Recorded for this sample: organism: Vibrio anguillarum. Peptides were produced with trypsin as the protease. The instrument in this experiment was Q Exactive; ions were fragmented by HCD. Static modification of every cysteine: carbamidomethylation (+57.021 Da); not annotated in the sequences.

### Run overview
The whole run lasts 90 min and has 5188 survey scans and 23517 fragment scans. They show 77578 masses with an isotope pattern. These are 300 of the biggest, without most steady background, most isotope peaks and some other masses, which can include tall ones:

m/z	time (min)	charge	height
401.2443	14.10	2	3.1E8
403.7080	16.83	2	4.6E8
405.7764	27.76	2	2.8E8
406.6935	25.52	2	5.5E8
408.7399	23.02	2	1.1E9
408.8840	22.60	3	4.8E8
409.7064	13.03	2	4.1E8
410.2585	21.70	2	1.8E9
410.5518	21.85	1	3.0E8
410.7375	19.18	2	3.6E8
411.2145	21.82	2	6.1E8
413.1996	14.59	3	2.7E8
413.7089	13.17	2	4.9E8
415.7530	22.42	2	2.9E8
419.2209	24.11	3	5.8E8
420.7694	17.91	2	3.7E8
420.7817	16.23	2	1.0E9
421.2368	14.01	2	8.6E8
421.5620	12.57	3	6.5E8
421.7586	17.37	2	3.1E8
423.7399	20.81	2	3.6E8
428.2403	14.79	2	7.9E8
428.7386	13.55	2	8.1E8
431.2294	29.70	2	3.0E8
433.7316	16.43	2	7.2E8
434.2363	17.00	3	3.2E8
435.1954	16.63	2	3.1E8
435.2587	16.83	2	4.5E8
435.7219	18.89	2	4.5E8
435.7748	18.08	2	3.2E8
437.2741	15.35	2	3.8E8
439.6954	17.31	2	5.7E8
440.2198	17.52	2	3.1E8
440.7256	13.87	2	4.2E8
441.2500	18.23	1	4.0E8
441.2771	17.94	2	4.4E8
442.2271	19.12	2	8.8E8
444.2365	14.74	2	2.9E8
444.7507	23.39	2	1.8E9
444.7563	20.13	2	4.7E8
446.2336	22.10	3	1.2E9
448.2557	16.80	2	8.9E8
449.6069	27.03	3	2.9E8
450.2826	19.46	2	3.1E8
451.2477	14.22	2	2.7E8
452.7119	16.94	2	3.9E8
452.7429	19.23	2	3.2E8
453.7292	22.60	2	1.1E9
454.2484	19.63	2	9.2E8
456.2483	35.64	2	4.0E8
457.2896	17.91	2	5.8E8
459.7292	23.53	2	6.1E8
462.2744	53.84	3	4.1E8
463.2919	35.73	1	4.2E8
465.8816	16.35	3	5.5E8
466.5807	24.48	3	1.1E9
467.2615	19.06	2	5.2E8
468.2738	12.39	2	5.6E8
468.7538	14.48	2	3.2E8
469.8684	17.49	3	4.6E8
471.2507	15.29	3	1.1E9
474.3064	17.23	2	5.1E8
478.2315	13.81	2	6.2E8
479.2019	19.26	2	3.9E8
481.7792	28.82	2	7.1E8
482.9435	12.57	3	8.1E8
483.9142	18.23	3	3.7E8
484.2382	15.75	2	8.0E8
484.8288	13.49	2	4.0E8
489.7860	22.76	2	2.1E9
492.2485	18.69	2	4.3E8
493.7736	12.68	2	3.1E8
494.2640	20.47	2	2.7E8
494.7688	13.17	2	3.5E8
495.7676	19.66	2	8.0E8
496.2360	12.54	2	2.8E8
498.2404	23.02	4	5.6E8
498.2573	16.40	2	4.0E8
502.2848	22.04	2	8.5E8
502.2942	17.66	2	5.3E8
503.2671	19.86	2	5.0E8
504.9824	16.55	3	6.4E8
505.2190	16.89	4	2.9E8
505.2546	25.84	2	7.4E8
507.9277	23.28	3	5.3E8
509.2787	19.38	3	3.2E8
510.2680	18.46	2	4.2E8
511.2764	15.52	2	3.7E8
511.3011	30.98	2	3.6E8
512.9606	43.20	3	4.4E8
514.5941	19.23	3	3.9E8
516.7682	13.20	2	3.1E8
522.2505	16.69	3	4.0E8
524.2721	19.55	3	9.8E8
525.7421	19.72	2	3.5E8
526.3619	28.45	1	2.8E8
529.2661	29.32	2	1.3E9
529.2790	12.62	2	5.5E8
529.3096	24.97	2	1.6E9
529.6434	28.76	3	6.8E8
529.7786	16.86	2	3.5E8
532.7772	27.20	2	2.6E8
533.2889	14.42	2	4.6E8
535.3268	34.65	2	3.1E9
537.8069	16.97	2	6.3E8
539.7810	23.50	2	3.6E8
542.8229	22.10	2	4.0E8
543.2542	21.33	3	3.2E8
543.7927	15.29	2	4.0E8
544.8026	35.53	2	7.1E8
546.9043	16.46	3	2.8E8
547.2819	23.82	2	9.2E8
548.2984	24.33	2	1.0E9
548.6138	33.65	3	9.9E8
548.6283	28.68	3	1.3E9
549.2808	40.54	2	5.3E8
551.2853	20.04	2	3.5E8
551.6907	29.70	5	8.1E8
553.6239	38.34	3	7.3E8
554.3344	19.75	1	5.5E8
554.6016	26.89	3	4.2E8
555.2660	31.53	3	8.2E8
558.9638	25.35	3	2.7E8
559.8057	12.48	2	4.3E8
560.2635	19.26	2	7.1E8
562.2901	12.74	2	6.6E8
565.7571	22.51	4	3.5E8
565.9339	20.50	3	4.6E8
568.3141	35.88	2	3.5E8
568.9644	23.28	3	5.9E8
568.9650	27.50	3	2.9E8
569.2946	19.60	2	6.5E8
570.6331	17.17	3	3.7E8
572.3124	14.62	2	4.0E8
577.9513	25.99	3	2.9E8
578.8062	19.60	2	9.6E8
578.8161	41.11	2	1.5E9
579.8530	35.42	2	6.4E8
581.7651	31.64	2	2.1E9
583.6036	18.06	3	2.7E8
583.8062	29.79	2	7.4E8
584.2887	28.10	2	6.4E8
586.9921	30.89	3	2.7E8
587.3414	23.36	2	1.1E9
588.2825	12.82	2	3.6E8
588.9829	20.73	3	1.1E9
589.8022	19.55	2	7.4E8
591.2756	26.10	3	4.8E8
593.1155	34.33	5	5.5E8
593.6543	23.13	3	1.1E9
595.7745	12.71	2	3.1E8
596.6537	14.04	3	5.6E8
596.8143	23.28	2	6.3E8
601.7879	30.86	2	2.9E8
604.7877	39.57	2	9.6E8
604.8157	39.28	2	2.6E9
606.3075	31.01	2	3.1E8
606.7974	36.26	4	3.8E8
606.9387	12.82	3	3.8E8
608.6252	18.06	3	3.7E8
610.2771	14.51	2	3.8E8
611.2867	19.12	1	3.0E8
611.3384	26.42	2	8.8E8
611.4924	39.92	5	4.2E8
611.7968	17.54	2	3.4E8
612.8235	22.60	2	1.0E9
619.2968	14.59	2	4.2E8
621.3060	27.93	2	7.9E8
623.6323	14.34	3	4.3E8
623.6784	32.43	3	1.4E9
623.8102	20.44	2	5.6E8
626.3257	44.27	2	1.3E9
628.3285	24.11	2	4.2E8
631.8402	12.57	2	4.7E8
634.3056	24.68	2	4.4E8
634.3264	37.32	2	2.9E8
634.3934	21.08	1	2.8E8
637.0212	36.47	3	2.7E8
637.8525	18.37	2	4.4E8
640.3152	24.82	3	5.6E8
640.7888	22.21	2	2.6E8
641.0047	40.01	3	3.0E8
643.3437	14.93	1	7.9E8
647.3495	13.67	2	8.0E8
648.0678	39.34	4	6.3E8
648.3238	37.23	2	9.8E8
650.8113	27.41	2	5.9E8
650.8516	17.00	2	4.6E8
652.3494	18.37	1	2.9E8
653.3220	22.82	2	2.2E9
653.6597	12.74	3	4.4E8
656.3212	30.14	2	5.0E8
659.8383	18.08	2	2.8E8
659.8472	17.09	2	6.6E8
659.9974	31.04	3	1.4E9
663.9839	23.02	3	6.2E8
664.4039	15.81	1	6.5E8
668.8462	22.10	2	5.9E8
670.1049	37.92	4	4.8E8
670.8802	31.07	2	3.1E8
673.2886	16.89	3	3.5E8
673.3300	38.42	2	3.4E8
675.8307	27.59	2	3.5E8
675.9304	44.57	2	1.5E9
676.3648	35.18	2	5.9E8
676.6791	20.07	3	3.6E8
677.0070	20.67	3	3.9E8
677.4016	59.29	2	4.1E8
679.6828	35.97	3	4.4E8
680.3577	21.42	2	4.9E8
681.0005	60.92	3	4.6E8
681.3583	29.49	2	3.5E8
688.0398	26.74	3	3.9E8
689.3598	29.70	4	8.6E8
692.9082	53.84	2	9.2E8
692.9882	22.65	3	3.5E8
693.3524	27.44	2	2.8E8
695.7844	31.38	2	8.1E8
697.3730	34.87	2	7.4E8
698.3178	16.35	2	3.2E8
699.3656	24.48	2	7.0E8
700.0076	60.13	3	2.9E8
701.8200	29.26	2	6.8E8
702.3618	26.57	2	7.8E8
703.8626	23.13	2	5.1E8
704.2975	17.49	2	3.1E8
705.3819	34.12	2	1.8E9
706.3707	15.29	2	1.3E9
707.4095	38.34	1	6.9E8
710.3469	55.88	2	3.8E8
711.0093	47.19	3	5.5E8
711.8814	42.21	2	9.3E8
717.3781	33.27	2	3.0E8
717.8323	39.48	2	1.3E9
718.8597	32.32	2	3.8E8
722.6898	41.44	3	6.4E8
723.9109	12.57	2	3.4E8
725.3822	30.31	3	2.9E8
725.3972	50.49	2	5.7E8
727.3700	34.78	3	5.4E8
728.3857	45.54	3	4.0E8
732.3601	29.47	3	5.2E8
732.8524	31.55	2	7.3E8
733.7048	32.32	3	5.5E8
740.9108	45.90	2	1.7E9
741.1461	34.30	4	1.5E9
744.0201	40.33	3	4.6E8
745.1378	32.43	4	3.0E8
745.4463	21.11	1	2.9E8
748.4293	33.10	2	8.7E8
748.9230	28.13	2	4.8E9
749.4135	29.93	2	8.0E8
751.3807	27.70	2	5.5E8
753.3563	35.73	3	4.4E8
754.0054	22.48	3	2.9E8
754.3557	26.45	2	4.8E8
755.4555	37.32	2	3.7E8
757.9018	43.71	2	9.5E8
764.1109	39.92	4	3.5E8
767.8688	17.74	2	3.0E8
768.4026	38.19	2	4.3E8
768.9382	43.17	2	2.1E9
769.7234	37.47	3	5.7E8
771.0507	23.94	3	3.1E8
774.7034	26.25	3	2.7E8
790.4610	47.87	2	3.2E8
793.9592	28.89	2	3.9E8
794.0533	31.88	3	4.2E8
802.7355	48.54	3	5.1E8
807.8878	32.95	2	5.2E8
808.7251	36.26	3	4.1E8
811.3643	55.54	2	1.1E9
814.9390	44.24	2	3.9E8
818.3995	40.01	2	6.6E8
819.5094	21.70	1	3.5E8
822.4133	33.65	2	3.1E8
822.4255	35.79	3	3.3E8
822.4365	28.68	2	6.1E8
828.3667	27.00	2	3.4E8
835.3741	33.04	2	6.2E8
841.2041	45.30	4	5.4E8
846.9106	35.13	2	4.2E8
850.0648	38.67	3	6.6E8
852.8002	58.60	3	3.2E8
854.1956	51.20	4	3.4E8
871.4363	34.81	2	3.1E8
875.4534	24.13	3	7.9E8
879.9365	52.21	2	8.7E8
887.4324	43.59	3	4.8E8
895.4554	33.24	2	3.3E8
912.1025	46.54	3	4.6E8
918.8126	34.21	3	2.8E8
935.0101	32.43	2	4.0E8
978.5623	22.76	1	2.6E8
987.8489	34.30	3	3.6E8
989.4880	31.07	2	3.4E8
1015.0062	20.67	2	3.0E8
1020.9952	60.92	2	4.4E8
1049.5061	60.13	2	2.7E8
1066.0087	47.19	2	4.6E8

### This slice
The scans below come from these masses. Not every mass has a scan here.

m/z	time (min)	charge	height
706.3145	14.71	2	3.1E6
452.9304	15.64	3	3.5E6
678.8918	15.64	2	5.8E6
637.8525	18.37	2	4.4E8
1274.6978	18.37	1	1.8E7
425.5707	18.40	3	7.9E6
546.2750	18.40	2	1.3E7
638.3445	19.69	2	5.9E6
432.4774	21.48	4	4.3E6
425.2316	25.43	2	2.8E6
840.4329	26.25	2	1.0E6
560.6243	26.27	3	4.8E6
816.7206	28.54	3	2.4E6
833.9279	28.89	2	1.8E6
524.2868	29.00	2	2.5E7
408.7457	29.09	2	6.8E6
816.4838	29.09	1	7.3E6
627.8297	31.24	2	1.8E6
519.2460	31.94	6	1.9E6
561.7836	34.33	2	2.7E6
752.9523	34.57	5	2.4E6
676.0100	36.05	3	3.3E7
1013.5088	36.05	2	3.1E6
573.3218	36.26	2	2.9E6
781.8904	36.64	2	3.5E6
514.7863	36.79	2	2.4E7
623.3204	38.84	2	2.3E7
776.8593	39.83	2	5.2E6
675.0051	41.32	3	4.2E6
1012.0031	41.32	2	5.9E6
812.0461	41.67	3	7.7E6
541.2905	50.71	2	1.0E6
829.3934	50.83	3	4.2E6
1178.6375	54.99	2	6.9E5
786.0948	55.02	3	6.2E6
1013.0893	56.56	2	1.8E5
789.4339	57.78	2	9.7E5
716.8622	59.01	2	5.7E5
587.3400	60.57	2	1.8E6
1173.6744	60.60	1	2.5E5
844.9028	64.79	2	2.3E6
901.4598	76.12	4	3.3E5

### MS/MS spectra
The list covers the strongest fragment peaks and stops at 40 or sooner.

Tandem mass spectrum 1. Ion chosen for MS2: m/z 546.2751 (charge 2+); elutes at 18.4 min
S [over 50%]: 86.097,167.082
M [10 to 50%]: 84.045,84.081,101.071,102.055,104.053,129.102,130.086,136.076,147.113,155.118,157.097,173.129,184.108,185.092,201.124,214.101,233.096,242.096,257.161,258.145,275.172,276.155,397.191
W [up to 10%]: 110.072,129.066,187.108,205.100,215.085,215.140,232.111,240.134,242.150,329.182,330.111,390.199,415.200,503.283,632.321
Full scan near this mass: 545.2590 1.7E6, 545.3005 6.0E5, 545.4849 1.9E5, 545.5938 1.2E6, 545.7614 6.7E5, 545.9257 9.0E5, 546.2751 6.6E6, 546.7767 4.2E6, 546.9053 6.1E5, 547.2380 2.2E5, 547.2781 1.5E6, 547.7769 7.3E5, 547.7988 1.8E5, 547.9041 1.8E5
Assignments: 147.113: y1 +K | 275.172: y2 +Q | 390.199: y3 +D | 503.283: y4 +L | 632.321: y5 +Q(deam) | 129.102: y1-H2O | 130.086: y1-NH3 | 257.161: y2-H2O | 258.145: y2-NH3 | 242.096: b2-H2O | 330.111: b3-NH3 | 101.071: a1 | 232.111: a2 | 84.045: imm(Q-NH3) | 84.081: imm(K-NH3) | 86.097: imm(L/I) | 104.053: imm(M)
Leading candidate: QMSIQ(deam)LDQK
ID confidence: 98%
Lower-ranked matches: none

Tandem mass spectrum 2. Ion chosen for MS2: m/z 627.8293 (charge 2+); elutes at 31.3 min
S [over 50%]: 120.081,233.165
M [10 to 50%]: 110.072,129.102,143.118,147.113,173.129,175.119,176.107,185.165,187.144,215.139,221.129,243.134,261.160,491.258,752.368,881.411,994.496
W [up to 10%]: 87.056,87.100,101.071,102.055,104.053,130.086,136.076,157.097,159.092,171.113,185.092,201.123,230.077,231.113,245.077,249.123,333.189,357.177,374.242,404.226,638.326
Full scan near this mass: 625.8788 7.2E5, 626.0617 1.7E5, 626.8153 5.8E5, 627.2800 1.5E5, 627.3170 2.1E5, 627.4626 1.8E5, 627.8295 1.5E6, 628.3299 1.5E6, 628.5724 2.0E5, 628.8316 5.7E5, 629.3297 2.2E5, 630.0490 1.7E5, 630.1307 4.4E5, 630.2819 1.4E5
Assignments: 175.119: y1 +R | 333.189: y3 +SA | 404.226: y4 +A | 491.258: y5 +S | 638.326: y6 +F | 752.368: y7 +N | 881.411: y8 +Q(deam) | 994.496: y9 +L | 261.160: b2 +LF | 374.242: b3 +L | 233.165: a2 | 215.139: internal LQ(deam)-CO | 243.134: internal LQ(deam) | 357.177: internal LQ(deam)N | 87.056: imm(N) | 120.081: imm(F)
Leading candidate: LFLQ(deam)NFSASAR
ID confidence: 99%
Lower-ranked matches: none

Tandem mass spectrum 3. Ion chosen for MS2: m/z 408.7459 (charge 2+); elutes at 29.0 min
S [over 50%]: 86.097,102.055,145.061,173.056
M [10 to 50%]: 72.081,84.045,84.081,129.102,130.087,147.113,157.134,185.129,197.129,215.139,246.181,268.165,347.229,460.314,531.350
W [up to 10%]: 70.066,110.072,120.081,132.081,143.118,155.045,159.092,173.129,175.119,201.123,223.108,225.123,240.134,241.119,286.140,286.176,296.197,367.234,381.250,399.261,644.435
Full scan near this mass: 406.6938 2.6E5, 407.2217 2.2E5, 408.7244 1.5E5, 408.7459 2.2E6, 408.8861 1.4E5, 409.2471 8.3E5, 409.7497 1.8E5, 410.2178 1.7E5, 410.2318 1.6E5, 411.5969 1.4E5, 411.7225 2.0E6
Assignments: 147.113: y1 +K | 246.181: y2 +V | 347.229: y3 +T | 460.314: y4 +I | 531.350: y5 +A | 644.435: y6 +L | 173.056: b1 +(carb)-E | 286.140: b2 +L | 129.102: y1-H2O | 130.087: y1-NH3 | 145.061: a1 | 157.134: internal LA-CO | 173.129: internal TV-CO | 185.129: internal LA | 197.129: internal IT-H2O | 201.123: internal TV | 215.139: internal IT | 268.165: internal AIT-H2O | 286.176: internal AIT | 399.261: internal LAIT | 72.081: imm(V) | 84.045: imm(E-H2O) | 84.081: imm(K-NH3) | 86.097: imm(L/I) | 102.055: imm(E)
Leading candidate: (carb)-ELAITVK
ID confidence: 90%
Lower-ranked matches: none

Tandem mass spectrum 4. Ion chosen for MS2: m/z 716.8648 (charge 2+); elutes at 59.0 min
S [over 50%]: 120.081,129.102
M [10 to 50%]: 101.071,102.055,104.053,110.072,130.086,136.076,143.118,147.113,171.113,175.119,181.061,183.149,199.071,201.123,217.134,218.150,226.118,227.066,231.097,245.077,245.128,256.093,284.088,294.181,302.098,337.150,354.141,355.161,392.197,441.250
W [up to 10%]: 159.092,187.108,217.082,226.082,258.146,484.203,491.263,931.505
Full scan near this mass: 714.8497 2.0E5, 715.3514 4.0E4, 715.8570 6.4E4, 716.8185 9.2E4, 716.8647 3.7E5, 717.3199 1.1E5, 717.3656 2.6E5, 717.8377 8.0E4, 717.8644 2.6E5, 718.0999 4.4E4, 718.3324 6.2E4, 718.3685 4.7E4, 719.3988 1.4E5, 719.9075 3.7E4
Assignments: 147.113: y1 +K | 294.181: y2 +F | 441.250: y3 +F | 931.505: y7 | 245.077: b2 +ED | 302.098: b3 +G | 129.102: y1-H2O | 130.086: y1-NH3 | 227.066: b2-H2O | 284.088: b3-H2O | 484.203: b5-H2O | 102.055: a1 | 217.082: a2 | 258.146: internal GVT | 392.197: internal PFF | 491.263: internal PFFV | 120.081: imm(F)
Leading candidate: EDGVTPFFVFFK
ID confidence: 99%
Lower-ranked matches: none

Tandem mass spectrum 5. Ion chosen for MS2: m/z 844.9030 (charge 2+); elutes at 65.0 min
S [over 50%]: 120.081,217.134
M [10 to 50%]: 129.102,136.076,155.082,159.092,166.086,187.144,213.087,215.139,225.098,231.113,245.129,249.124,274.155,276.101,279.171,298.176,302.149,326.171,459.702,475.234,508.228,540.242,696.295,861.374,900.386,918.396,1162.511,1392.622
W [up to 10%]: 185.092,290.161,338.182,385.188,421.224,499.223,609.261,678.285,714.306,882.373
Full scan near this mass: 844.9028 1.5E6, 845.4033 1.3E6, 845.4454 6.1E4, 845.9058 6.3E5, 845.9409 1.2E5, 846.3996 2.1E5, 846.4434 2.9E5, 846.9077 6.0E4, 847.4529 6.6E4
Assignments: 166.086: y1 +F | 279.171: y2 +L | 225.098: b2 +HS | 338.182: b3 +I | 540.242: b5 +SD | 714.306: b7 +SS | 861.374: b8 +F | 918.396: b9 +G | 459.702: b9²⁺ | 508.228: b10²⁺ +P | 1162.511: b11 +F | 609.261: b6-H2O | 696.295: b7-H2O | 900.386: b9-H2O | 499.223: b10-H2O²⁺ | 1392.622: b13-H2O | 155.082: internal GP | 187.144: internal TL-CO | 215.139: internal TL | 217.134: internal PF-CO | 231.113: internal FT-H2O | 245.129: internal PF | 249.124: internal FT | 302.149: internal FGP | 120.081: imm(F)
Leading candidate: HSISDSSFGPFFTLF
ID confidence: 99%
Lower-ranked matches: none

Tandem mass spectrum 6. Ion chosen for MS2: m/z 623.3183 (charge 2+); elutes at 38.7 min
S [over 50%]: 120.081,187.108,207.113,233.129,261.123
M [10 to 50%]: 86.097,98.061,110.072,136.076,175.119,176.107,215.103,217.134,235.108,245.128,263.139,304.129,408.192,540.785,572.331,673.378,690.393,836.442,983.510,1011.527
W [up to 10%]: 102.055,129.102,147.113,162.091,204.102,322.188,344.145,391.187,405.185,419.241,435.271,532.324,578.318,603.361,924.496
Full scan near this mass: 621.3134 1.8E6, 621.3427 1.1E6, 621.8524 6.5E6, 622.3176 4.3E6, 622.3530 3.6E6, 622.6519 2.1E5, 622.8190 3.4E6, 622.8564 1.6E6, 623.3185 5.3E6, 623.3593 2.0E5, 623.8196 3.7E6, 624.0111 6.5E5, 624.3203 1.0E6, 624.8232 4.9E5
Assignments: 263.139: y2 +PF | 419.241: y3 +R | 532.324: y4 +L | 603.361: y5 +A | 690.393: y6 +S | 924.496: y8 +SF | 1011.527: y9 +S | 235.108: b2 +SF | 245.128: y2-H2O | 304.129: b3-H2O | 207.113: a2 | 86.097: imm(L/I) | 120.081: imm(F)
Leading candidate: SFSSFSALRPF
ID confidence: 99%
Lower-ranked matches: none

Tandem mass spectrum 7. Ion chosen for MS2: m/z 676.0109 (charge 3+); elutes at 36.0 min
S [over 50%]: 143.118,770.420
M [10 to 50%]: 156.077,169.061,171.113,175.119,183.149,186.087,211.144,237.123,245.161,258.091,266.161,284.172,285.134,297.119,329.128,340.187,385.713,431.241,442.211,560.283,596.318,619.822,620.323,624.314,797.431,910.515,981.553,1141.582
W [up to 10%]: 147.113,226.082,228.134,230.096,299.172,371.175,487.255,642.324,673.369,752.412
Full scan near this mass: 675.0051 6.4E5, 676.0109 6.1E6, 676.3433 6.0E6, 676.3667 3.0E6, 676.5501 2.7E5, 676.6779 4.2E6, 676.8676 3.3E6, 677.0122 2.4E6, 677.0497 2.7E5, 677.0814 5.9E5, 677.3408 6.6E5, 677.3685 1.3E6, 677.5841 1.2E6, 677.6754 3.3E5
Assignments: 147.113: y1 +K | 284.172: y2 +H | 431.241: y3 +F | 560.283: y4 +E | 673.369: y5 +L | 770.420: y6 +P | 385.713: y6²⁺ | 171.113: b2 +GL | 228.134: b3 +G | 266.161: y2-H2O | 752.412: y6-H2O | 143.118: a2 | 183.149: internal IP-CO | 186.087: internal GQ | 211.144: internal IP | 285.134: internal FH | 299.172: internal LGQ | 340.187: internal PLE | 487.255: internal PLEF | 624.314: internal PLEFH
Leading candidate: GLGQGGALDMENIPLEFHK
ID confidence: 90%
Lower-ranked matches: none

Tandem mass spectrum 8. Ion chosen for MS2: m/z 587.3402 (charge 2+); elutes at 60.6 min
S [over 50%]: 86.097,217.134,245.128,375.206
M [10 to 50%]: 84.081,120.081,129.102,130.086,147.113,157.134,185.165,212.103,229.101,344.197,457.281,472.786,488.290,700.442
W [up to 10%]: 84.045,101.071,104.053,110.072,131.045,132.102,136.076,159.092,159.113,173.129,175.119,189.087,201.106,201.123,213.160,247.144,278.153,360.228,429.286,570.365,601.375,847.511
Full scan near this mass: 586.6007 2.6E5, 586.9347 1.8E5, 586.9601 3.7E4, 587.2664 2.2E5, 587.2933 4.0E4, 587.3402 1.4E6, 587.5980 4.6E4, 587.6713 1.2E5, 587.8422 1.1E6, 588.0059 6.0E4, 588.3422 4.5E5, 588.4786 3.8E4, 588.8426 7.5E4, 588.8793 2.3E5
Assignments: 147.113: y1 +K | 278.153: y2 +M | 375.206: y3 +P | 488.290: y4 +I | 601.375: y5 +I | 700.442: y6 +V | 847.511: y7 +F | 472.786: y8²⁺ +P | 131.045: b1 +(carb)-S | 129.102: y1-H2O | 130.086: y1-NH3 | 212.103: b2-H2O | 185.165: internal VI-CO | 201.106: internal PM-CO | 213.160: internal VI | 217.134: internal PF-CO | 229.101: internal PM | 245.128: internal PF | 247.144: internal FV | 344.197: internal VPF | 360.228: internal FVI | 457.281: internal PFVI | 570.365: internal PFVII | 84.081: imm(K-NH3) | 86.097: imm(L/I) | 104.053: imm(M) | 120.081: imm(F)
Leading candidate: (carb)-SVPFVIIPMK
ID confidence: 90%
Lower-ranked matches: none

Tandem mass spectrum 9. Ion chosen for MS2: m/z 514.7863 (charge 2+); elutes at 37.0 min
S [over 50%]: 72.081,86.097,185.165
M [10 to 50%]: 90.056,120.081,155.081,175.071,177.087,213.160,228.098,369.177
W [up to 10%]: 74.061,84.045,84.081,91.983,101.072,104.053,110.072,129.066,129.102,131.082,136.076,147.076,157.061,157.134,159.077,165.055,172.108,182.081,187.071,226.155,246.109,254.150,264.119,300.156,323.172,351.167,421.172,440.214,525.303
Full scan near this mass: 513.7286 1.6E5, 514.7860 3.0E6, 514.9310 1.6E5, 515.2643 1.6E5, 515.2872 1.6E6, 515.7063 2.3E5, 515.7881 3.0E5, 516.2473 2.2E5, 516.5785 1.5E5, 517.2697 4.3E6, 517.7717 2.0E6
Assignments: 90.056: y1 +A | 177.087: y2 +S | 264.119: y3 +S | 213.160: b2 +VL | 159.077: y2-H2O | 246.109: y3-H2O | 185.165: a2 | 147.076: internal SS-CO | 155.081: internal PG | 157.061: internal SS-H2O | 175.071: internal SS | 187.071: internal DA | 254.150: internal PGV | 300.156: internal DAL | 369.177: internal PGVD | 440.214: internal PGVDA | 72.081: imm(V) | 86.097: imm(L/I)
Leading candidate: VLPGVDALSSA
ID confidence: 40%
Lower-ranked matches: none

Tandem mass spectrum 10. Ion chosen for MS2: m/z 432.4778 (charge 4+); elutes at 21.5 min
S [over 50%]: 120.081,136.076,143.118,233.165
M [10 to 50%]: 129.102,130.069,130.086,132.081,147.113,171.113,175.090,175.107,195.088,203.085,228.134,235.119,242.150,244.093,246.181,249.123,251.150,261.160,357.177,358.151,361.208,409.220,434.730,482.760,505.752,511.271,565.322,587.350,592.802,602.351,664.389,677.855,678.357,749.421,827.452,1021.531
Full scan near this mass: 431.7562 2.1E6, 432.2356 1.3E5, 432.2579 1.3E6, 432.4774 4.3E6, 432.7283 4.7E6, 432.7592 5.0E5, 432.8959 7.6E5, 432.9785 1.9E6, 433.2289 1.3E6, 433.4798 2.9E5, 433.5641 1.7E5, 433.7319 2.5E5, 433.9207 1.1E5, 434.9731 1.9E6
Assignments: 175.107: y2 +VG | 409.220: y4 +PH | 565.322: y5 +R | 664.389: y6 +V | 827.452: y7 +Y | 482.760: y8²⁺ +H | 1021.531: y9 +G | 511.271: y9²⁺ | 592.802: y10²⁺ +Y | 677.855: y12²⁺ +GL | 203.085: b2 +MA | 175.090: a2 | 228.134: internal GLG | 242.150: internal AGL | 358.151: internal YGH | 136.076: imm(Y) | 678.357: y12²⁺ iso1
Leading candidate: MAGLGLYGHYVRPHVG
ID confidence: 99%
Lower-ranked matches: none

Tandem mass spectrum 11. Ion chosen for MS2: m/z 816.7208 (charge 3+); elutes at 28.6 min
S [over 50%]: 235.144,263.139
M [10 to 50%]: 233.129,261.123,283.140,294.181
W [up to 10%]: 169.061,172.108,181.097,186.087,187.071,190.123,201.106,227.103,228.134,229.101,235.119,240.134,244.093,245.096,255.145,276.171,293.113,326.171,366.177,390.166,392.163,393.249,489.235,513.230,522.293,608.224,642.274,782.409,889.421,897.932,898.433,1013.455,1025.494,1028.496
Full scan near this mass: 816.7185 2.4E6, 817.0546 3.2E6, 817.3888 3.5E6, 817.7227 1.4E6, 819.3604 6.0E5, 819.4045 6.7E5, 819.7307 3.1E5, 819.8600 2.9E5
Assignments: 294.181: y2 +FK | 393.249: y3 +V | 522.293: y4 +E | 782.409: y6 +PY | 1025.494: y8 +NE | 897.932: y15²⁺ | 263.139: b2 +YV | 276.171: y2-H2O | 889.421: y15-NH3²⁺ | 235.144: a2 | 186.087: internal GQ | 201.106: internal MP-CO | 227.103: internal EP | 229.101: internal MP | 233.129: internal PY-CO | 244.093: internal NE | 261.123: internal PY | 283.140: internal PGQ | 293.113: internal YE | 390.166: internal EPY | 392.163: internal MPY | 489.235: internal PYEV | 513.230: internal PGQTE | 642.274: internal PGQTEE | 898.433: y15²⁺ iso1
Leading candidate: YVMPYPGQTEEKNEPYEVFK
ID confidence: 90%
Lower-ranked matches: none

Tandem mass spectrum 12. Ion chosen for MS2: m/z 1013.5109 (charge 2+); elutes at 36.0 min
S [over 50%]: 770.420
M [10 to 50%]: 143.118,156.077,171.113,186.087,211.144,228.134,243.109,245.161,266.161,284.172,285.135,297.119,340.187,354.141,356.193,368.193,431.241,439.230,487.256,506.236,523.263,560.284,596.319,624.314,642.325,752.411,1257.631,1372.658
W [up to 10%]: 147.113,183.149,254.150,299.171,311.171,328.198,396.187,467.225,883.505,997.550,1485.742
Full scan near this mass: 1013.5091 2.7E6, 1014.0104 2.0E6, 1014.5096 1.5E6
The same neutral mass as scan 7, in a different charge state and at about the same time. The peaks in common include that scan's b2, b3, y1, y2, y3, y4 and y6.
Assignments: 147.113: y1 +K | 284.172: y2 +H | 431.241: y3 +F | 560.284: y4 +E | 770.420: y6 +PL | 883.505: y7 +I | 997.550: y8 +N | 1257.631: y10 +ME | 1372.658: y11 +D | 1485.742: y12 +L | 171.113: b2 +GL | 228.134: b3 +G | 356.193: b4 +Q | 266.161: y2-H2O | 752.411: y6-H2O | 396.187: b5-NH3 | 523.263: b7-H2O | 143.118: a2 | 328.198: a4 | 183.149: internal IP-CO | 186.087: internal GQ | 211.144: internal IP | 243.109: internal GQG | 285.135: internal FH | 299.171: internal LGQ | 340.187: internal PLE | 487.256: internal PLEF | 624.314: internal PLEFH
Leading candidate: GLGQGGALDMENIPLEFHK
ID confidence: 99%
Lower-ranked matches: none

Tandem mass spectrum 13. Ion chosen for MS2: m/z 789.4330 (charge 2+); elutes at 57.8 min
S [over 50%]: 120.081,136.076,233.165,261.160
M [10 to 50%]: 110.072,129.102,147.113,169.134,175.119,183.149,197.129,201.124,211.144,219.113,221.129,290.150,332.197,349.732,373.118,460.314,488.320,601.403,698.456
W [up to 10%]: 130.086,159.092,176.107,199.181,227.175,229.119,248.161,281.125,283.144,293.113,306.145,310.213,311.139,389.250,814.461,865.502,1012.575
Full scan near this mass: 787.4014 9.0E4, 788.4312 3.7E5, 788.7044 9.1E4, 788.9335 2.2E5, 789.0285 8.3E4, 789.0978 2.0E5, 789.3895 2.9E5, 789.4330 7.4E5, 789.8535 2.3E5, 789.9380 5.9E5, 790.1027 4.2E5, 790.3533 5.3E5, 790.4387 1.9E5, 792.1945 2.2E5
Assignments: 147.113: y1 +K | 460.314: y4 +SLL | 865.502: y7 +YEL | 1012.575: y8 +F | 261.160: b2 +LF | 332.197: b3 +A | 129.102: y1-H2O | 130.086: y1-NH3 | 233.165: a2 | 199.181: internal LL-CO | 201.124: internal LS | 219.113: internal FA | 227.175: internal LL | 283.144: internal YF-CO | 290.150: internal FAA | 293.113: internal YE | 306.145: internal AAY | 311.139: internal YF | 120.081: imm(F) | 136.076: imm(Y)
Leading candidate: LFAAYFYELSLLK
ID confidence: 99%
Lower-ranked matches: none

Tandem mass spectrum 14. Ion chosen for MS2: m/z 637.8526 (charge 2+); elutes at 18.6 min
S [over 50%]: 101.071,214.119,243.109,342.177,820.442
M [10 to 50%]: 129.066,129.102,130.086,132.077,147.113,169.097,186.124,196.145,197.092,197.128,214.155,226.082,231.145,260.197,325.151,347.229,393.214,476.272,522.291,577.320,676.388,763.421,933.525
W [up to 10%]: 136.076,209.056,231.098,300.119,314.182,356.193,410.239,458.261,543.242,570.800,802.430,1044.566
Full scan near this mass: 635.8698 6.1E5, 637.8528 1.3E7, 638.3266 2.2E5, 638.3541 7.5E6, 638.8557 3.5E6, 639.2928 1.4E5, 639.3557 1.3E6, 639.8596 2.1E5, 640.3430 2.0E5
Assignments: 147.113: y1 +K | 260.197: y2 +I | 347.229: y3 +S | 476.272: y4 +E | 577.320: y5 +T | 676.388: y6 +V | 763.421: y7 +S | 820.442: y8 +G | 933.525: y9 +I | 214.119: b2 +VN | 342.177: b3 +Q | 129.102: y1-H2O | 130.086: y1-NH3 | 458.261: y4-H2O | 802.430: y8-H2O | 1044.566: y10-NH3 | 522.291: y10-H2O²⁺ | 197.092: b2-NH3 | 325.151: b3-NH3 | 186.124: a2 | 314.182: a3 | 231.098: internal TE | 243.109: internal NQ | 356.193: internal NQI | 101.071: imm(Q)
Leading candidate: VNQIGSVTESIK
ID confidence: 99%
Lower-ranked matches: none

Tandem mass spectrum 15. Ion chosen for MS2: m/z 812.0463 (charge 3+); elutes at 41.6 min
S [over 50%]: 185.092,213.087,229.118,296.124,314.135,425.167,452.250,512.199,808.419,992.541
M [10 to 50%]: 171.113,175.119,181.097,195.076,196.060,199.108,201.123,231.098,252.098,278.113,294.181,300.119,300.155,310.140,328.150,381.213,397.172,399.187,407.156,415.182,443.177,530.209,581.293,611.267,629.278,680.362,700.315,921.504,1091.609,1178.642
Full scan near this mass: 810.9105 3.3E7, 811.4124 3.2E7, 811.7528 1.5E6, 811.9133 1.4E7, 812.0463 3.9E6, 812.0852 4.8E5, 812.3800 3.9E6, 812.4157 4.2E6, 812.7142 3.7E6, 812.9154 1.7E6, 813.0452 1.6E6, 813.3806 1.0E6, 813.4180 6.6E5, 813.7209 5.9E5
Assignments: 175.119: y1 +R | 229.118: b2 +VE | 201.123: a2
Leading candidate: VEFTPDQQEDYKEAFGLFDR
ID confidence: 60%
Lower-ranked matches: none
Further peaks fit a co-eluting peptide: DPTESVAIGAVEASFK (2+), giving 213.087: b2 | 294.181: y2 | 314.135: b3 | 381.213: y3 | 443.177: b4 | 452.250: y4 | 530.209: b5 | 581.293: y5 | 629.278: b6 | 680.362: y6 | 700.315: b7 | 808.419: y8 | 921.504: y9 | 992.541: y10 | 1091.609: y11 | 1178.642: y12

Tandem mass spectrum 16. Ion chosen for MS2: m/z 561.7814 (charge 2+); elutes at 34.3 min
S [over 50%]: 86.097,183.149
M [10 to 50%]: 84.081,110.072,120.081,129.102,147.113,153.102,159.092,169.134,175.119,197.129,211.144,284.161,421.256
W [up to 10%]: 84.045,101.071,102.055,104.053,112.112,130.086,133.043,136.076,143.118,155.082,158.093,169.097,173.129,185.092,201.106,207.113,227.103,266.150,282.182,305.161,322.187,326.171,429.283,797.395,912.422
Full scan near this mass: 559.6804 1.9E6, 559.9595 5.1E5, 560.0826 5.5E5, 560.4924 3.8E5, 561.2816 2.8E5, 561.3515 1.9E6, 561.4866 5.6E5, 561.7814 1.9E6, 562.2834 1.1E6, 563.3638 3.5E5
Assignments: 175.119: y1 +R | 322.187: y2 +F | 421.256: y3 +V | 797.395: y6 +NFD | 912.422: y7 +D | 211.144: b2 +PL | 326.171: b3 +D | 158.093: y1-NH3 | 305.161: y2-NH3 | 183.149: a2 | 86.097: imm(L/I) | 120.081: imm(F)
Leading candidate: PLDNFDVFR
ID confidence: 98%
Lower-ranked matches: none

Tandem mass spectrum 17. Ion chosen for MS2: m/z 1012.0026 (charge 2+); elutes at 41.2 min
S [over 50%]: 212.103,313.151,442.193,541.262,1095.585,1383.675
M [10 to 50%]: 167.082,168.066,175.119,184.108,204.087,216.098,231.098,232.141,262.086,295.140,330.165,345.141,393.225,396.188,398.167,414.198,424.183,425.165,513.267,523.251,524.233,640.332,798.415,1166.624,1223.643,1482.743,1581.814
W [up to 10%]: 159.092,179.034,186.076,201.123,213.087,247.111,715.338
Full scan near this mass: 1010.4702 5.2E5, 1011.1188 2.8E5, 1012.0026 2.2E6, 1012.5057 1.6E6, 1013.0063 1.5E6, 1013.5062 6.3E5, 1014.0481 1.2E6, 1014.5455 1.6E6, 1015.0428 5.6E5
Assignments: 175.119: y1 +R | 393.225: y3 +FA | 798.415: y6 +YLE | 1095.585: y9 +PSI | 1166.624: y10 +A | 1223.643: y11 +G | 1383.675: y12 +C | 1482.743: y13 +V | 1581.814: y14 +V | 212.103: b2 +PN | 313.151: b3 +T | 442.193: b4 +E | 541.262: b5 +V | 640.332: b6 +V | 295.140: b3-H2O | 424.183: b4-H2O | 425.165: b4-NH3 | 523.251: b5-H2O | 524.233: b5-NH3 | 184.108: a2 | 414.198: a4 | 513.267: a5 | 201.123: internal SI | 213.087: internal TE-H2O | 216.098: internal NT | 231.098: internal TE | 330.165: internal TEV | 345.141: internal NTE
Leading candidate: PNTEVVCGAPSIYLEFAR
ID confidence: 98%
Lower-ranked matches: none

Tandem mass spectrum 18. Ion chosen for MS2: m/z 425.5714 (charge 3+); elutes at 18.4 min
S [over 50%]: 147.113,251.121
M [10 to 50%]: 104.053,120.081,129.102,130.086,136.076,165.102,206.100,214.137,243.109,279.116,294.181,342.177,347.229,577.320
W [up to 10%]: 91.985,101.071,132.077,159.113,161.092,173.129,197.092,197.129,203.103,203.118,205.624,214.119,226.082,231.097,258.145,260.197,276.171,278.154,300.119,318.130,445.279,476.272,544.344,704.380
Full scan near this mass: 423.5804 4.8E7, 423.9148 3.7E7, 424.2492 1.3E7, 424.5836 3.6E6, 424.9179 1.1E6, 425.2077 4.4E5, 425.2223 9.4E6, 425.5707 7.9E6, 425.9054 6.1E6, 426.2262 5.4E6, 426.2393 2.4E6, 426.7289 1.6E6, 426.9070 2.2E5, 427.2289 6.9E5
The same neutral mass as scan 14, in a different charge state and at about the same time. Shared peaks include scan 14's b2, b3, y1, y2, y3, y4 and y5.
Assignments: 147.113: y1 +K | 260.197: y2 +I | 347.229: y3 +S | 476.272: y4 +E | 577.320: y5 +T | 214.119: b2 +VN | 342.177: b3 +Q | 129.102: y1-H2O | 130.086: y1-NH3 | 197.092: b2-NH3 | 258.145: internal IGS | 300.119: internal TES-H2O | 318.130: internal TES | 101.071: imm(Q)
Leading candidate: VNQIGSVTESIK
ID confidence: 99%
Lower-ranked matches: none

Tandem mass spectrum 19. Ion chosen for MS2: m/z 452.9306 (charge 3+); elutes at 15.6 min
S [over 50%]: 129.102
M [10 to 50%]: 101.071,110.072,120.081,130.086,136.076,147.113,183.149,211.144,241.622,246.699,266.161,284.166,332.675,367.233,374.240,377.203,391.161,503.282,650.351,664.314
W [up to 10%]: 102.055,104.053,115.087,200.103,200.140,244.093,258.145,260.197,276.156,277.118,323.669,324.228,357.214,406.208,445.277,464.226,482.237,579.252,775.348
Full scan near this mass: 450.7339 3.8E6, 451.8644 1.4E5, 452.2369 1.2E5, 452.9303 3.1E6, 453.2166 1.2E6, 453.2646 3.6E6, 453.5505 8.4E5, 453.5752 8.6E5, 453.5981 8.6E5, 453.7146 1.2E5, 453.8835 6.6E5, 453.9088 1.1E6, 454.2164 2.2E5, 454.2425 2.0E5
Assignments: 147.113: y1 +K | 276.156: y2 +E | 377.203: y3 +T | 664.314: y6 +SAE | 129.102: y1-H2O | 130.086: y1-NH3 | 258.145: y2-H2O | 775.348: y7-NH3 | 101.071: imm(Q) | 102.055: imm(E)
Leading candidate: IKPLLQSAETEK
ID confidence: 90%
Lower-ranked matches: none
Further peaks fit a co-eluting peptide: HKTDLNFENLK (3+), giving 260.197: y2 | 266.161: b2 | 374.240: y3 | 482.237: b4 | 503.282: y4 | 650.351: y5

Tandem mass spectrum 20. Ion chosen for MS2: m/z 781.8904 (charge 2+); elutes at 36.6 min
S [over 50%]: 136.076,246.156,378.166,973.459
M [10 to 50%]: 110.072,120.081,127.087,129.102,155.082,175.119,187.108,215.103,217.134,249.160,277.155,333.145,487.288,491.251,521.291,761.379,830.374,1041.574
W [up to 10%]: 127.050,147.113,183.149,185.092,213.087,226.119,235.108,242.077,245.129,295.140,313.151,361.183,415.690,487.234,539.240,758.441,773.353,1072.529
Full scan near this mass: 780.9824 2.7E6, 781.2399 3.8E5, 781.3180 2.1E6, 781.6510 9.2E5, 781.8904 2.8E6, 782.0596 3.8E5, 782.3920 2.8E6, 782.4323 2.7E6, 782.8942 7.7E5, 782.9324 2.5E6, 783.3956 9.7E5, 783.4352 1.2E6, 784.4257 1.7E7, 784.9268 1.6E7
Assignments: 175.119: y1 +R | 246.156: y2 +A | 361.183: y3 +D | 761.379: y7 | 973.459: y9 +PD | 487.234: y9²⁺ | 1072.529: y10 +V | 215.103: b2 +DV | 378.166: b3 +Y | 491.251: b4 +L | 187.108: a2 | 185.092: internal PD-CO | 213.087: internal PD | 249.160: internal YL-CO | 277.155: internal YL | 136.076: imm(Y)
Leading candidate: DVYLVPDASLEDAR
ID confidence: 99%
Lower-ranked matches: none
Further peaks fit a co-eluting peptide: GPASPLPWTGLPGSVK (2+), giving 147.113: y1 | 155.082: b2 | 226.119: b3 | 313.151: b4 | 487.288: y5 | 758.441: y8 | 1041.574: y10

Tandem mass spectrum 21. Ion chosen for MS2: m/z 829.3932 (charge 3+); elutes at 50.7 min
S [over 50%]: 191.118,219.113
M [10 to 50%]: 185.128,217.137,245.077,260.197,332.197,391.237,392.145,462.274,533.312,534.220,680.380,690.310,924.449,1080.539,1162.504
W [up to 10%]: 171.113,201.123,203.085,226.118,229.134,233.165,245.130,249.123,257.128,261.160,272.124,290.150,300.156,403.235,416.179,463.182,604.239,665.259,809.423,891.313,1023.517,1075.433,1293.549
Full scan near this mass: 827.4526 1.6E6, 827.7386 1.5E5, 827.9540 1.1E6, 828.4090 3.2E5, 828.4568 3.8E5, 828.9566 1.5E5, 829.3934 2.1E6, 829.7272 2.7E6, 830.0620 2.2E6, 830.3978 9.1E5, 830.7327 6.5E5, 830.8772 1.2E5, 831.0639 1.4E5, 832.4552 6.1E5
Assignments: 260.197: y2 +IK | 391.237: y3 +M | 462.274: y4 +A | 533.312: y5 +A | 680.380: y6 +F | 809.423: y7 +E | 924.449: y8 +D | 1023.517: y9 +V | 1080.539: y10 +G | 219.113: b2 +AF | 332.197: b3 +L | 403.235: b4 +A | 690.310: b7 +DGD | 1162.504: b12 | 1293.549: b13 +M | 191.118: a2 | 171.113: internal IG | 185.128: internal LA | 203.085: internal AM | 217.137: internal MI-CO | 233.165: internal FL-CO | 245.077: internal DE | 245.130: internal MI | 261.160: internal FL | 272.124: internal GVD | 290.150: internal FAA | 300.156: internal LAD | 392.145: internal DEF | 416.179: internal DGDK | 463.182: internal DEFA
Leading candidate: AFLADGDKDGDGMIGVDEFAAMIK
ID confidence: 99%
Lower-ranked matches: none

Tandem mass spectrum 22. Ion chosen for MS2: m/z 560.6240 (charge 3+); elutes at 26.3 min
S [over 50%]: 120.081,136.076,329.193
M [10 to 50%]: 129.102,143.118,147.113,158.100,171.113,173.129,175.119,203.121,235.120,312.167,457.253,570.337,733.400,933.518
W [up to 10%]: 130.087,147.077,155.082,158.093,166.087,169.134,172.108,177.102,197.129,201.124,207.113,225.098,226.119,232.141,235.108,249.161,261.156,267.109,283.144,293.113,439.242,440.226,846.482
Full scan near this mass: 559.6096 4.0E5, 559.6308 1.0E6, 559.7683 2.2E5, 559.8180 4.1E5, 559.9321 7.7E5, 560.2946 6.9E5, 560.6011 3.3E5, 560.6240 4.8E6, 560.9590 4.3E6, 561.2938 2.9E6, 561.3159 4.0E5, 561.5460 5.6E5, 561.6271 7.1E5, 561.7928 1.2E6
Assignments: 175.119: y1 +R | 232.141: y2 +G | 329.193: y3 +P | 457.253: y4 +Q | 570.337: y5 +L | 733.400: y6 +Y | 846.482: y7 +L | 933.518: y8 +S | 171.113: b2 +LG | 158.093: y1-NH3 | 312.167: y3-NH3 | 439.242: y4-H2O | 440.226: y4-NH3 | 143.118: a2 | 155.082: internal PG | 173.129: internal SL-CO | 201.124: internal SL | 225.098: internal HS | 226.119: internal QP | 267.109: internal EH | 293.113: internal YE | 120.081: imm(F) | 136.076: imm(Y)
Leading candidate: LGFYEHSLYLQPGR
ID confidence: 99%
Lower-ranked matches: none

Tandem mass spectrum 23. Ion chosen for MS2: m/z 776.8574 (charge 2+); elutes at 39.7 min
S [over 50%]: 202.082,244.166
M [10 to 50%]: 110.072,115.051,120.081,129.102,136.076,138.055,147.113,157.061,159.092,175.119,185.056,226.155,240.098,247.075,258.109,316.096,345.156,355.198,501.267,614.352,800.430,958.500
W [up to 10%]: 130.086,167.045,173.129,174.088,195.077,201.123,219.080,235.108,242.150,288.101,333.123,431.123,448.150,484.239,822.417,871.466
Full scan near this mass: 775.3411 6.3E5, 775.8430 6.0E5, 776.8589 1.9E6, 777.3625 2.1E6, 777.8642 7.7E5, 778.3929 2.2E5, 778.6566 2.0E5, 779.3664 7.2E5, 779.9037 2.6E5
Assignments: 147.113: y1 +K | 244.166: y2 +P | 501.267: y4 +QE | 614.352: y5 +I | 800.430: y6 +W | 871.466: y7 +A | 958.500: y8 +S | 202.082: b2 +SN | 333.123: b3 +M | 448.150: b4 +D | 129.102: y1-H2O | 130.086: y1-NH3 | 226.155: y2-H2O | 355.198: y3-H2O | 484.239: y4-NH3 | 185.056: b2-NH3 | 316.096: b3-NH3 | 431.123: b4-NH3 | 174.088: a2 | 219.080: internal MD-CO | 235.108: internal FS | 240.098: internal QE-H2O | 242.150: internal IQ | 247.075: internal MD | 258.109: internal QE | 345.156: internal SAW | 120.081: imm(F) | 159.092: imm(W)
Leading candidate: SNMDFSAWIQEPK
ID confidence: 99%
Lower-ranked matches: none

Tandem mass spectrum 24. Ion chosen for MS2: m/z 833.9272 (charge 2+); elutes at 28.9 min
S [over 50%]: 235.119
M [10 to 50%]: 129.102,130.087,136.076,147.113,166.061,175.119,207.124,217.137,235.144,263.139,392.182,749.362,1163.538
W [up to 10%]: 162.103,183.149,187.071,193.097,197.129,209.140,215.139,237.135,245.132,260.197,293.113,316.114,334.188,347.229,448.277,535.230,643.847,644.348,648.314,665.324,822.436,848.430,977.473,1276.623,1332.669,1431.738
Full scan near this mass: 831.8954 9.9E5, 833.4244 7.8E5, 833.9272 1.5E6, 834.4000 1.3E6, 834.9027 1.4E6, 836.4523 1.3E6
Assignments: 175.119: y1 +R | 535.230: y4 +ACE | 648.314: y5 +L | 749.362: y6 +T | 848.430: y7 +V | 977.473: y8 +E | 263.139: b2 +VY | 392.182: b3 +E | 245.132: b2-H2O | 235.144: a2 | 136.076: imm(Y)
Leading candidate: VYEIGKEVTLACER
ID confidence: 99%
Lower-ranked matches: none

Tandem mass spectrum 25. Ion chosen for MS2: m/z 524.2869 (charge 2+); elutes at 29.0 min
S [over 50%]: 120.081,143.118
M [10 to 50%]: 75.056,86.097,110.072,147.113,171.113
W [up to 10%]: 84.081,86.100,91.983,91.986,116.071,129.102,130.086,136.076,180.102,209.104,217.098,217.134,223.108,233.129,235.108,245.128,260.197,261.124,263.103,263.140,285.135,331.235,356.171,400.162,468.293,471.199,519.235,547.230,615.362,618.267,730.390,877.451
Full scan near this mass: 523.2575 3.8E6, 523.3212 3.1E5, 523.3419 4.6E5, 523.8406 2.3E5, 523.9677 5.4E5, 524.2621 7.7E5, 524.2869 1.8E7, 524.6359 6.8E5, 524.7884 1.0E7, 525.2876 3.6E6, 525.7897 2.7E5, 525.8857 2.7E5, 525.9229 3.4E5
Assignments: 147.113: y1 +K | 260.197: y2 +L | 331.235: y3 +A | 468.293: y4 +H | 615.362: y5 +F | 730.390: y6 +D | 877.451: y7 +F | 171.113: b2 +GI | 129.102: y1-H2O | 130.086: y1-NH3 | 143.118: a2 | 209.104: internal HA | 235.108: internal FD-CO | 263.103: internal FD | 285.135: internal FH | 356.171: internal FHA | 400.162: internal DFH | 471.199: internal DFHA | 547.230: internal FDFH | 84.081: imm(K-NH3) | 86.097: imm(L/I) | 110.072: imm(H) | 120.081: imm(F)
Leading candidate: GIFDFHALK
ID confidence: 99%
Lower-ranked matches: none

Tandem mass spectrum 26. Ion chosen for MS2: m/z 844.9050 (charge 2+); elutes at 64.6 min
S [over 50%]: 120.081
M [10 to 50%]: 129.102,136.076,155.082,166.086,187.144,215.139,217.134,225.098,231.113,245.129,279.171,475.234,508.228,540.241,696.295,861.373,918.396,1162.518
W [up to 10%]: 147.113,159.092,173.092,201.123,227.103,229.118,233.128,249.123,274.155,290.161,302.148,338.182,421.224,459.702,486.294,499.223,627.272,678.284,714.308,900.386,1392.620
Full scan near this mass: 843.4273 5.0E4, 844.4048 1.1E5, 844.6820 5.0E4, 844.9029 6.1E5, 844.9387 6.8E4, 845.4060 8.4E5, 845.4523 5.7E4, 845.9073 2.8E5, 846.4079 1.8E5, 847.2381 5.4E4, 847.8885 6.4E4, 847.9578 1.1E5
The same precursor as scan 5 and at about the same time. Recurring here: scan 5's b7, b8, b9, b9²⁺, b10²⁺, b11, y1 and y2.
Assignments: 166.086: y1 +F | 279.171: y2 +L | 225.098: b2 +HS | 338.182: b3 +I | 540.241: b5 +SD | 627.272: b6 +S | 714.308: b7 +S | 861.373: b8 +F | 918.396: b9 +G | 459.702: b9²⁺ | 508.228: b10²⁺ +P | 1162.518: b11 +F | 696.295: b7-H2O | 900.386: b9-H2O | 499.223: b10-H2O²⁺ | 1392.620: b13-H2O | 155.082: internal GP | 187.144: internal TL-CO | 201.123: internal SI | 215.139: internal TL | 217.134: internal PF-CO | 231.113: internal FT-H2O | 245.129: internal PF | 249.123: internal FT | 302.148: internal FGP | 120.081: imm(F)
Leading candidate: HSISDSSFGPFFTLF
ID confidence: 99%
Lower-ranked matches: none

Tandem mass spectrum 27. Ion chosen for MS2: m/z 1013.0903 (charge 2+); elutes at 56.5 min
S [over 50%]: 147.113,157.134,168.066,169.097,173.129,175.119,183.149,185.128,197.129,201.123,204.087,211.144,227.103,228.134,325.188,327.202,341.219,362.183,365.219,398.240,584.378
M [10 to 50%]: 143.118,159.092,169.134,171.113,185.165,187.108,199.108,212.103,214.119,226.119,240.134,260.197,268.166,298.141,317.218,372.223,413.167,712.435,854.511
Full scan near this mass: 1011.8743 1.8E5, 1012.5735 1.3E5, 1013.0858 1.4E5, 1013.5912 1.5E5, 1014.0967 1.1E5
Assignments: 147.113: y1 +K | 260.197: y2 +I | 317.218: y3 +G | 584.378: y6 +PAV | 712.435: y8 +GA | 854.511: y10 +AA | 341.219: b3 +LVQ | 185.165: a2 | 226.119: internal GAP | 228.134: internal AVG | 240.134: internal APA | 268.166: internal PAV | 325.188: internal PAVG | 327.202: internal ALAA
Leading candidate: LVQIEYALAAVAAGAPAVGIK
ID confidence: 90%
Lower-ranked matches: none

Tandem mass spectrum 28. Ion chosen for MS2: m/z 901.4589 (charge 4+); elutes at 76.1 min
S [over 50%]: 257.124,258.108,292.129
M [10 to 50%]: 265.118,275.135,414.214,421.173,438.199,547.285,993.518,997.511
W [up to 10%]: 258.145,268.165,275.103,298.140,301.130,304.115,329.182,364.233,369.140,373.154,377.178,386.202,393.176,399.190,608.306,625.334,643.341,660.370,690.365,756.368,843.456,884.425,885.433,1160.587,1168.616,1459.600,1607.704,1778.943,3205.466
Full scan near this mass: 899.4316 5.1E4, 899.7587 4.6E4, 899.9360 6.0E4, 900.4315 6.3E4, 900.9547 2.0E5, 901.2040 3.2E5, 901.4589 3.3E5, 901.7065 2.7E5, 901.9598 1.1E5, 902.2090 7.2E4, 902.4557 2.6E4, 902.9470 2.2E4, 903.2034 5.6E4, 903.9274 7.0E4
Assignments: 275.135: y2 +QQ | 438.199: y3 +Y | 258.145: b2 +EK | 329.182: b3 +A | 643.341: b6 +TNV | 843.456: b8 +LS | 1160.587: b11 +DTT | 257.124: y2-H2O | 258.108: y2-NH3 | 421.173: y3-NH3 | 625.334: b6-H2O | 292.129: internal YAG | 304.115: internal SDT | 364.233: internal HIL | 386.202: internal ATNV | 393.176: internal TYAG | 414.214: internal YHI
Leading candidate: EKATNVLSDTTVAAM(ox)TYAGILQDQVYHILYQQ via the M+2 peak
ID confidence: 60%
Lower-ranked matches: none

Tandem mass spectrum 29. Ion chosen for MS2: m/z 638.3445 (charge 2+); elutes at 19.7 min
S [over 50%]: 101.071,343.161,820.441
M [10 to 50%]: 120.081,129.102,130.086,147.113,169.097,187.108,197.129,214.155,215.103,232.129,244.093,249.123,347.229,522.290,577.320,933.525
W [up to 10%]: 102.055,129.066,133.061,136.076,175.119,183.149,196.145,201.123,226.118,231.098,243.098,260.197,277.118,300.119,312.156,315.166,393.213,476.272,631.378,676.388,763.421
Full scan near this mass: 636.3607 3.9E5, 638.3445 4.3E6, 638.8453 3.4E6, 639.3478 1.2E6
Against scan 18, the neutral mass is about 0.98 Da heavier. Recurring here: that scan's y1, y2, y3, y4 and y5. Moved by the same mass: that scan's b2 to 215.103, b3 to 343.161.
Assignments: 147.113: y1 +K | 260.197: y2 +I | 347.229: y3 +S | 476.272: y4 +E | 577.320: y5 +T | 676.388: y6 +V | 763.421: y7 +S | 820.441: y8 +G | 933.525: y9 +I | 215.103: b2 +VN(deam) | 343.161: b3 +Q | 129.102: y1-H2O | 130.086: y1-NH3 | 522.290: y10-H2O²⁺ | 187.108: a2 | 315.166: a3 | 201.123: internal VT | 231.098: internal TE | 244.093: internal N(deam)Q | 101.071: imm(Q) | 102.055: imm(E)
Leading candidate: VN(deam)QIGSVTESIK
ID confidence: 98%
Lower-ranked matches: none

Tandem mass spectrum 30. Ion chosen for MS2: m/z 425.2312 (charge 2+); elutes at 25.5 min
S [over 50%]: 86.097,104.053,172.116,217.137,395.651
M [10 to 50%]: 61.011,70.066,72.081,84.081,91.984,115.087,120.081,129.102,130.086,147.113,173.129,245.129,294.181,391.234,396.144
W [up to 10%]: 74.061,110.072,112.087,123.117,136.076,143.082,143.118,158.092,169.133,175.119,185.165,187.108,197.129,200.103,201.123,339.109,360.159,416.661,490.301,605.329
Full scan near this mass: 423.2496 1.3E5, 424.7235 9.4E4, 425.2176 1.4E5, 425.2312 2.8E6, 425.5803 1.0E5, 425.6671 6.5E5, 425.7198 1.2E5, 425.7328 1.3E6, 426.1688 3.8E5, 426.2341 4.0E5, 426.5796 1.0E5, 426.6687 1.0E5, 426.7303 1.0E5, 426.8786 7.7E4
Assignments: 147.113: y1 +K | 294.181: y2 +F | 391.234: y3 +P | 490.301: y4 +V | 605.329: y5 +D | 245.129: b2 +MI | 360.159: b3 +D | 129.102: y1-H2O | 130.086: y1-NH3 | 217.137: a2 | 169.133: internal VP-CO | 197.129: internal VP | 70.066: imm(P) | 72.081: imm(V) | 84.081: imm(K-NH3) | 86.097: imm(L/I) | 104.053: imm(M) | 120.081: imm(F)
Leading candidate: MIDVPFK
ID confidence: 98%
Lower-ranked matches: none

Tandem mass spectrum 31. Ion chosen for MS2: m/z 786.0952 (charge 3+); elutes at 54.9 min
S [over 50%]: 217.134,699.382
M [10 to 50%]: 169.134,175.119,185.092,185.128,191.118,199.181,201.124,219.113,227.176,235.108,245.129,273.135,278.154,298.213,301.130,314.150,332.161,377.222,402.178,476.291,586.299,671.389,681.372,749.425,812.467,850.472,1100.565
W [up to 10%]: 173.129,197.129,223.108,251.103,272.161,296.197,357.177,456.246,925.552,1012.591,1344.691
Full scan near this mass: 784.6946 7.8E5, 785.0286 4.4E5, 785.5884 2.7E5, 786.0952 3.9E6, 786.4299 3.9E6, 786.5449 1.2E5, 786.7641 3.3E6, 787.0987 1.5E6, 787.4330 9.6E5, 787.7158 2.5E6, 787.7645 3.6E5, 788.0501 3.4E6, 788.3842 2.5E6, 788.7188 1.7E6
Assignments: 278.154: y2 +MK | 377.222: y3 +V | 476.291: y4 +V | 749.425: y7 +TTA | 850.472: y8 +T | 1100.565: y10 +SY | 1344.691: y12 +PF | 301.130: b2 +HY | 402.178: b3 +T | 586.299: b5 +LA | 699.382: b6 +L | 812.467: b7 +L | 925.552: b8 +L | 1012.591: b9 +S | 681.372: b6-H2O | 273.135: a2 | 671.389: a6 | 173.129: internal LS-CO | 185.092: internal SP | 185.128: internal LA | 199.181: internal LL-CO | 201.124: internal LS | 217.134: internal PF-CO | 223.108: internal SY-CO | 227.176: internal LL | 235.108: internal FS | 245.129: internal PF | 251.103: internal SY | 272.161: internal TAV | 298.213: internal LAL | 314.150: internal SPF-H2O | 332.161: internal SPF
Leading candidate: HYTLALLLSPFSYTTTAVVMK
ID confidence: 99%
Lower-ranked matches: none

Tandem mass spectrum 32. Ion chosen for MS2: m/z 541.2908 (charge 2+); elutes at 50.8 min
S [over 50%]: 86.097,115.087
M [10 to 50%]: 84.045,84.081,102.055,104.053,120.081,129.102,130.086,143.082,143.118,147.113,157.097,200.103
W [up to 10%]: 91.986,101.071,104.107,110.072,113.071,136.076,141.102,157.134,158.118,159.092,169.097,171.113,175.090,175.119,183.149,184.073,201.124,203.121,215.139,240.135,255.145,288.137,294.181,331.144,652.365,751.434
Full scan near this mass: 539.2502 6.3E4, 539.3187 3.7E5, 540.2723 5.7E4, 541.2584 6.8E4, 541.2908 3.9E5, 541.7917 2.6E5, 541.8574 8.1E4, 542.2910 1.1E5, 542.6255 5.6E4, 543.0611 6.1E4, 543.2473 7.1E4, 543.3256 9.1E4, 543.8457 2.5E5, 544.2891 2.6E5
Assignments: 147.113: y1 +K | 294.181: y2 +F | 652.365: y6 | 751.434: y7 +V | 143.082: b1 +(carb)-V | 200.103: b2 +G | 331.144: b3 +M | 129.102: y1-H2O | 130.086: y1-NH3 | 115.087: a1 | 201.124: internal SL | 288.137: internal GMV | 84.081: imm(K-NH3) | 86.097: imm(L/I) | 104.053: imm(M) | 120.081: imm(F)
Leading candidate: (carb)-VGMVSASLFK
ID confidence: 85%
Lower-ranked matches: none

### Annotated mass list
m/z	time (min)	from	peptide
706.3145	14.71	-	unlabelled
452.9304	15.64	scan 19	IKPLLQSAETEK
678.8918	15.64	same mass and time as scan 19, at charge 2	IKPLLQSAETEK
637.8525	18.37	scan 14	VNQIGSVTESIK
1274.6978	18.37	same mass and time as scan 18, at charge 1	VNQIGSVTESIK
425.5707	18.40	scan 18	VNQIGSVTESIK
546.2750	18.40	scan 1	QMSIQ(deam)LDQK
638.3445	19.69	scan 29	VN(deam)QIGSVTESIK
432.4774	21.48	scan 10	MAGLGLYGHYVRPHVG
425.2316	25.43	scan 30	MIDVPFK
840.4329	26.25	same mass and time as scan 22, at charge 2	LGFYEHSLYLQPGR
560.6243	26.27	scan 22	LGFYEHSLYLQPGR
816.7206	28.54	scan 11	YVMPYPGQTEEKNEPYEVFK
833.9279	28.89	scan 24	VYEIGKEVTLACER
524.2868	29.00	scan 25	GIFDFHALK
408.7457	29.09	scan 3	(carb)-ELAITVK
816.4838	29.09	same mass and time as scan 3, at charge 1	(carb)-ELAITVK
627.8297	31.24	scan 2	LFLQ(deam)NFSASAR
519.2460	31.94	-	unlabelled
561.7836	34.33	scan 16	PLDNFDVFR
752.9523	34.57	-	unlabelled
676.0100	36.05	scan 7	GLGQGGALDMENIPLEFHK
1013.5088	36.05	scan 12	GLGQGGALDMENIPLEFHK
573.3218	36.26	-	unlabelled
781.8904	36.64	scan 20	DVYLVPDASLEDAR
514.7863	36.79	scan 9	VLPGVDALSSA (only a guess)
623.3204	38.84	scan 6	SFSSFSALRPF
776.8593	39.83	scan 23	SNMDFSAWIQEPK
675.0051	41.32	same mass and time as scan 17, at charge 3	PNTEVVCGAPSIYLEFAR
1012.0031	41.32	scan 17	PNTEVVCGAPSIYLEFAR
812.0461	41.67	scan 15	VEFTPDQQEDYKEAFGLFDR (uncertain)
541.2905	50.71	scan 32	(carb)-VGMVSASLFK
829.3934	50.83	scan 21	AFLADGDKDGDGMIGVDEFAAMIK
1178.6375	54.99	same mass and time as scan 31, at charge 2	HYTLALLLSPFSYTTTAVVMK
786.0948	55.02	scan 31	HYTLALLLSPFSYTTTAVVMK
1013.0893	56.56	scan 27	LVQIEYALAAVAAGAPAVGIK
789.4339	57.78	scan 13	LFAAYFYELSLLK
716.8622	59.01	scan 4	EDGVTPFFVFFK
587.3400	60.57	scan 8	(carb)-SVPFVIIPMK
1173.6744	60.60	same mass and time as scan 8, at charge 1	(carb)-SVPFVIIPMK
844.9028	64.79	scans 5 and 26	HSISDSSFGPFFTLF
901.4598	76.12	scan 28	EKATNVLSDTTVAAM(ox)TYAGILQDQVYHILYQQ via the M+2 peak (uncertain)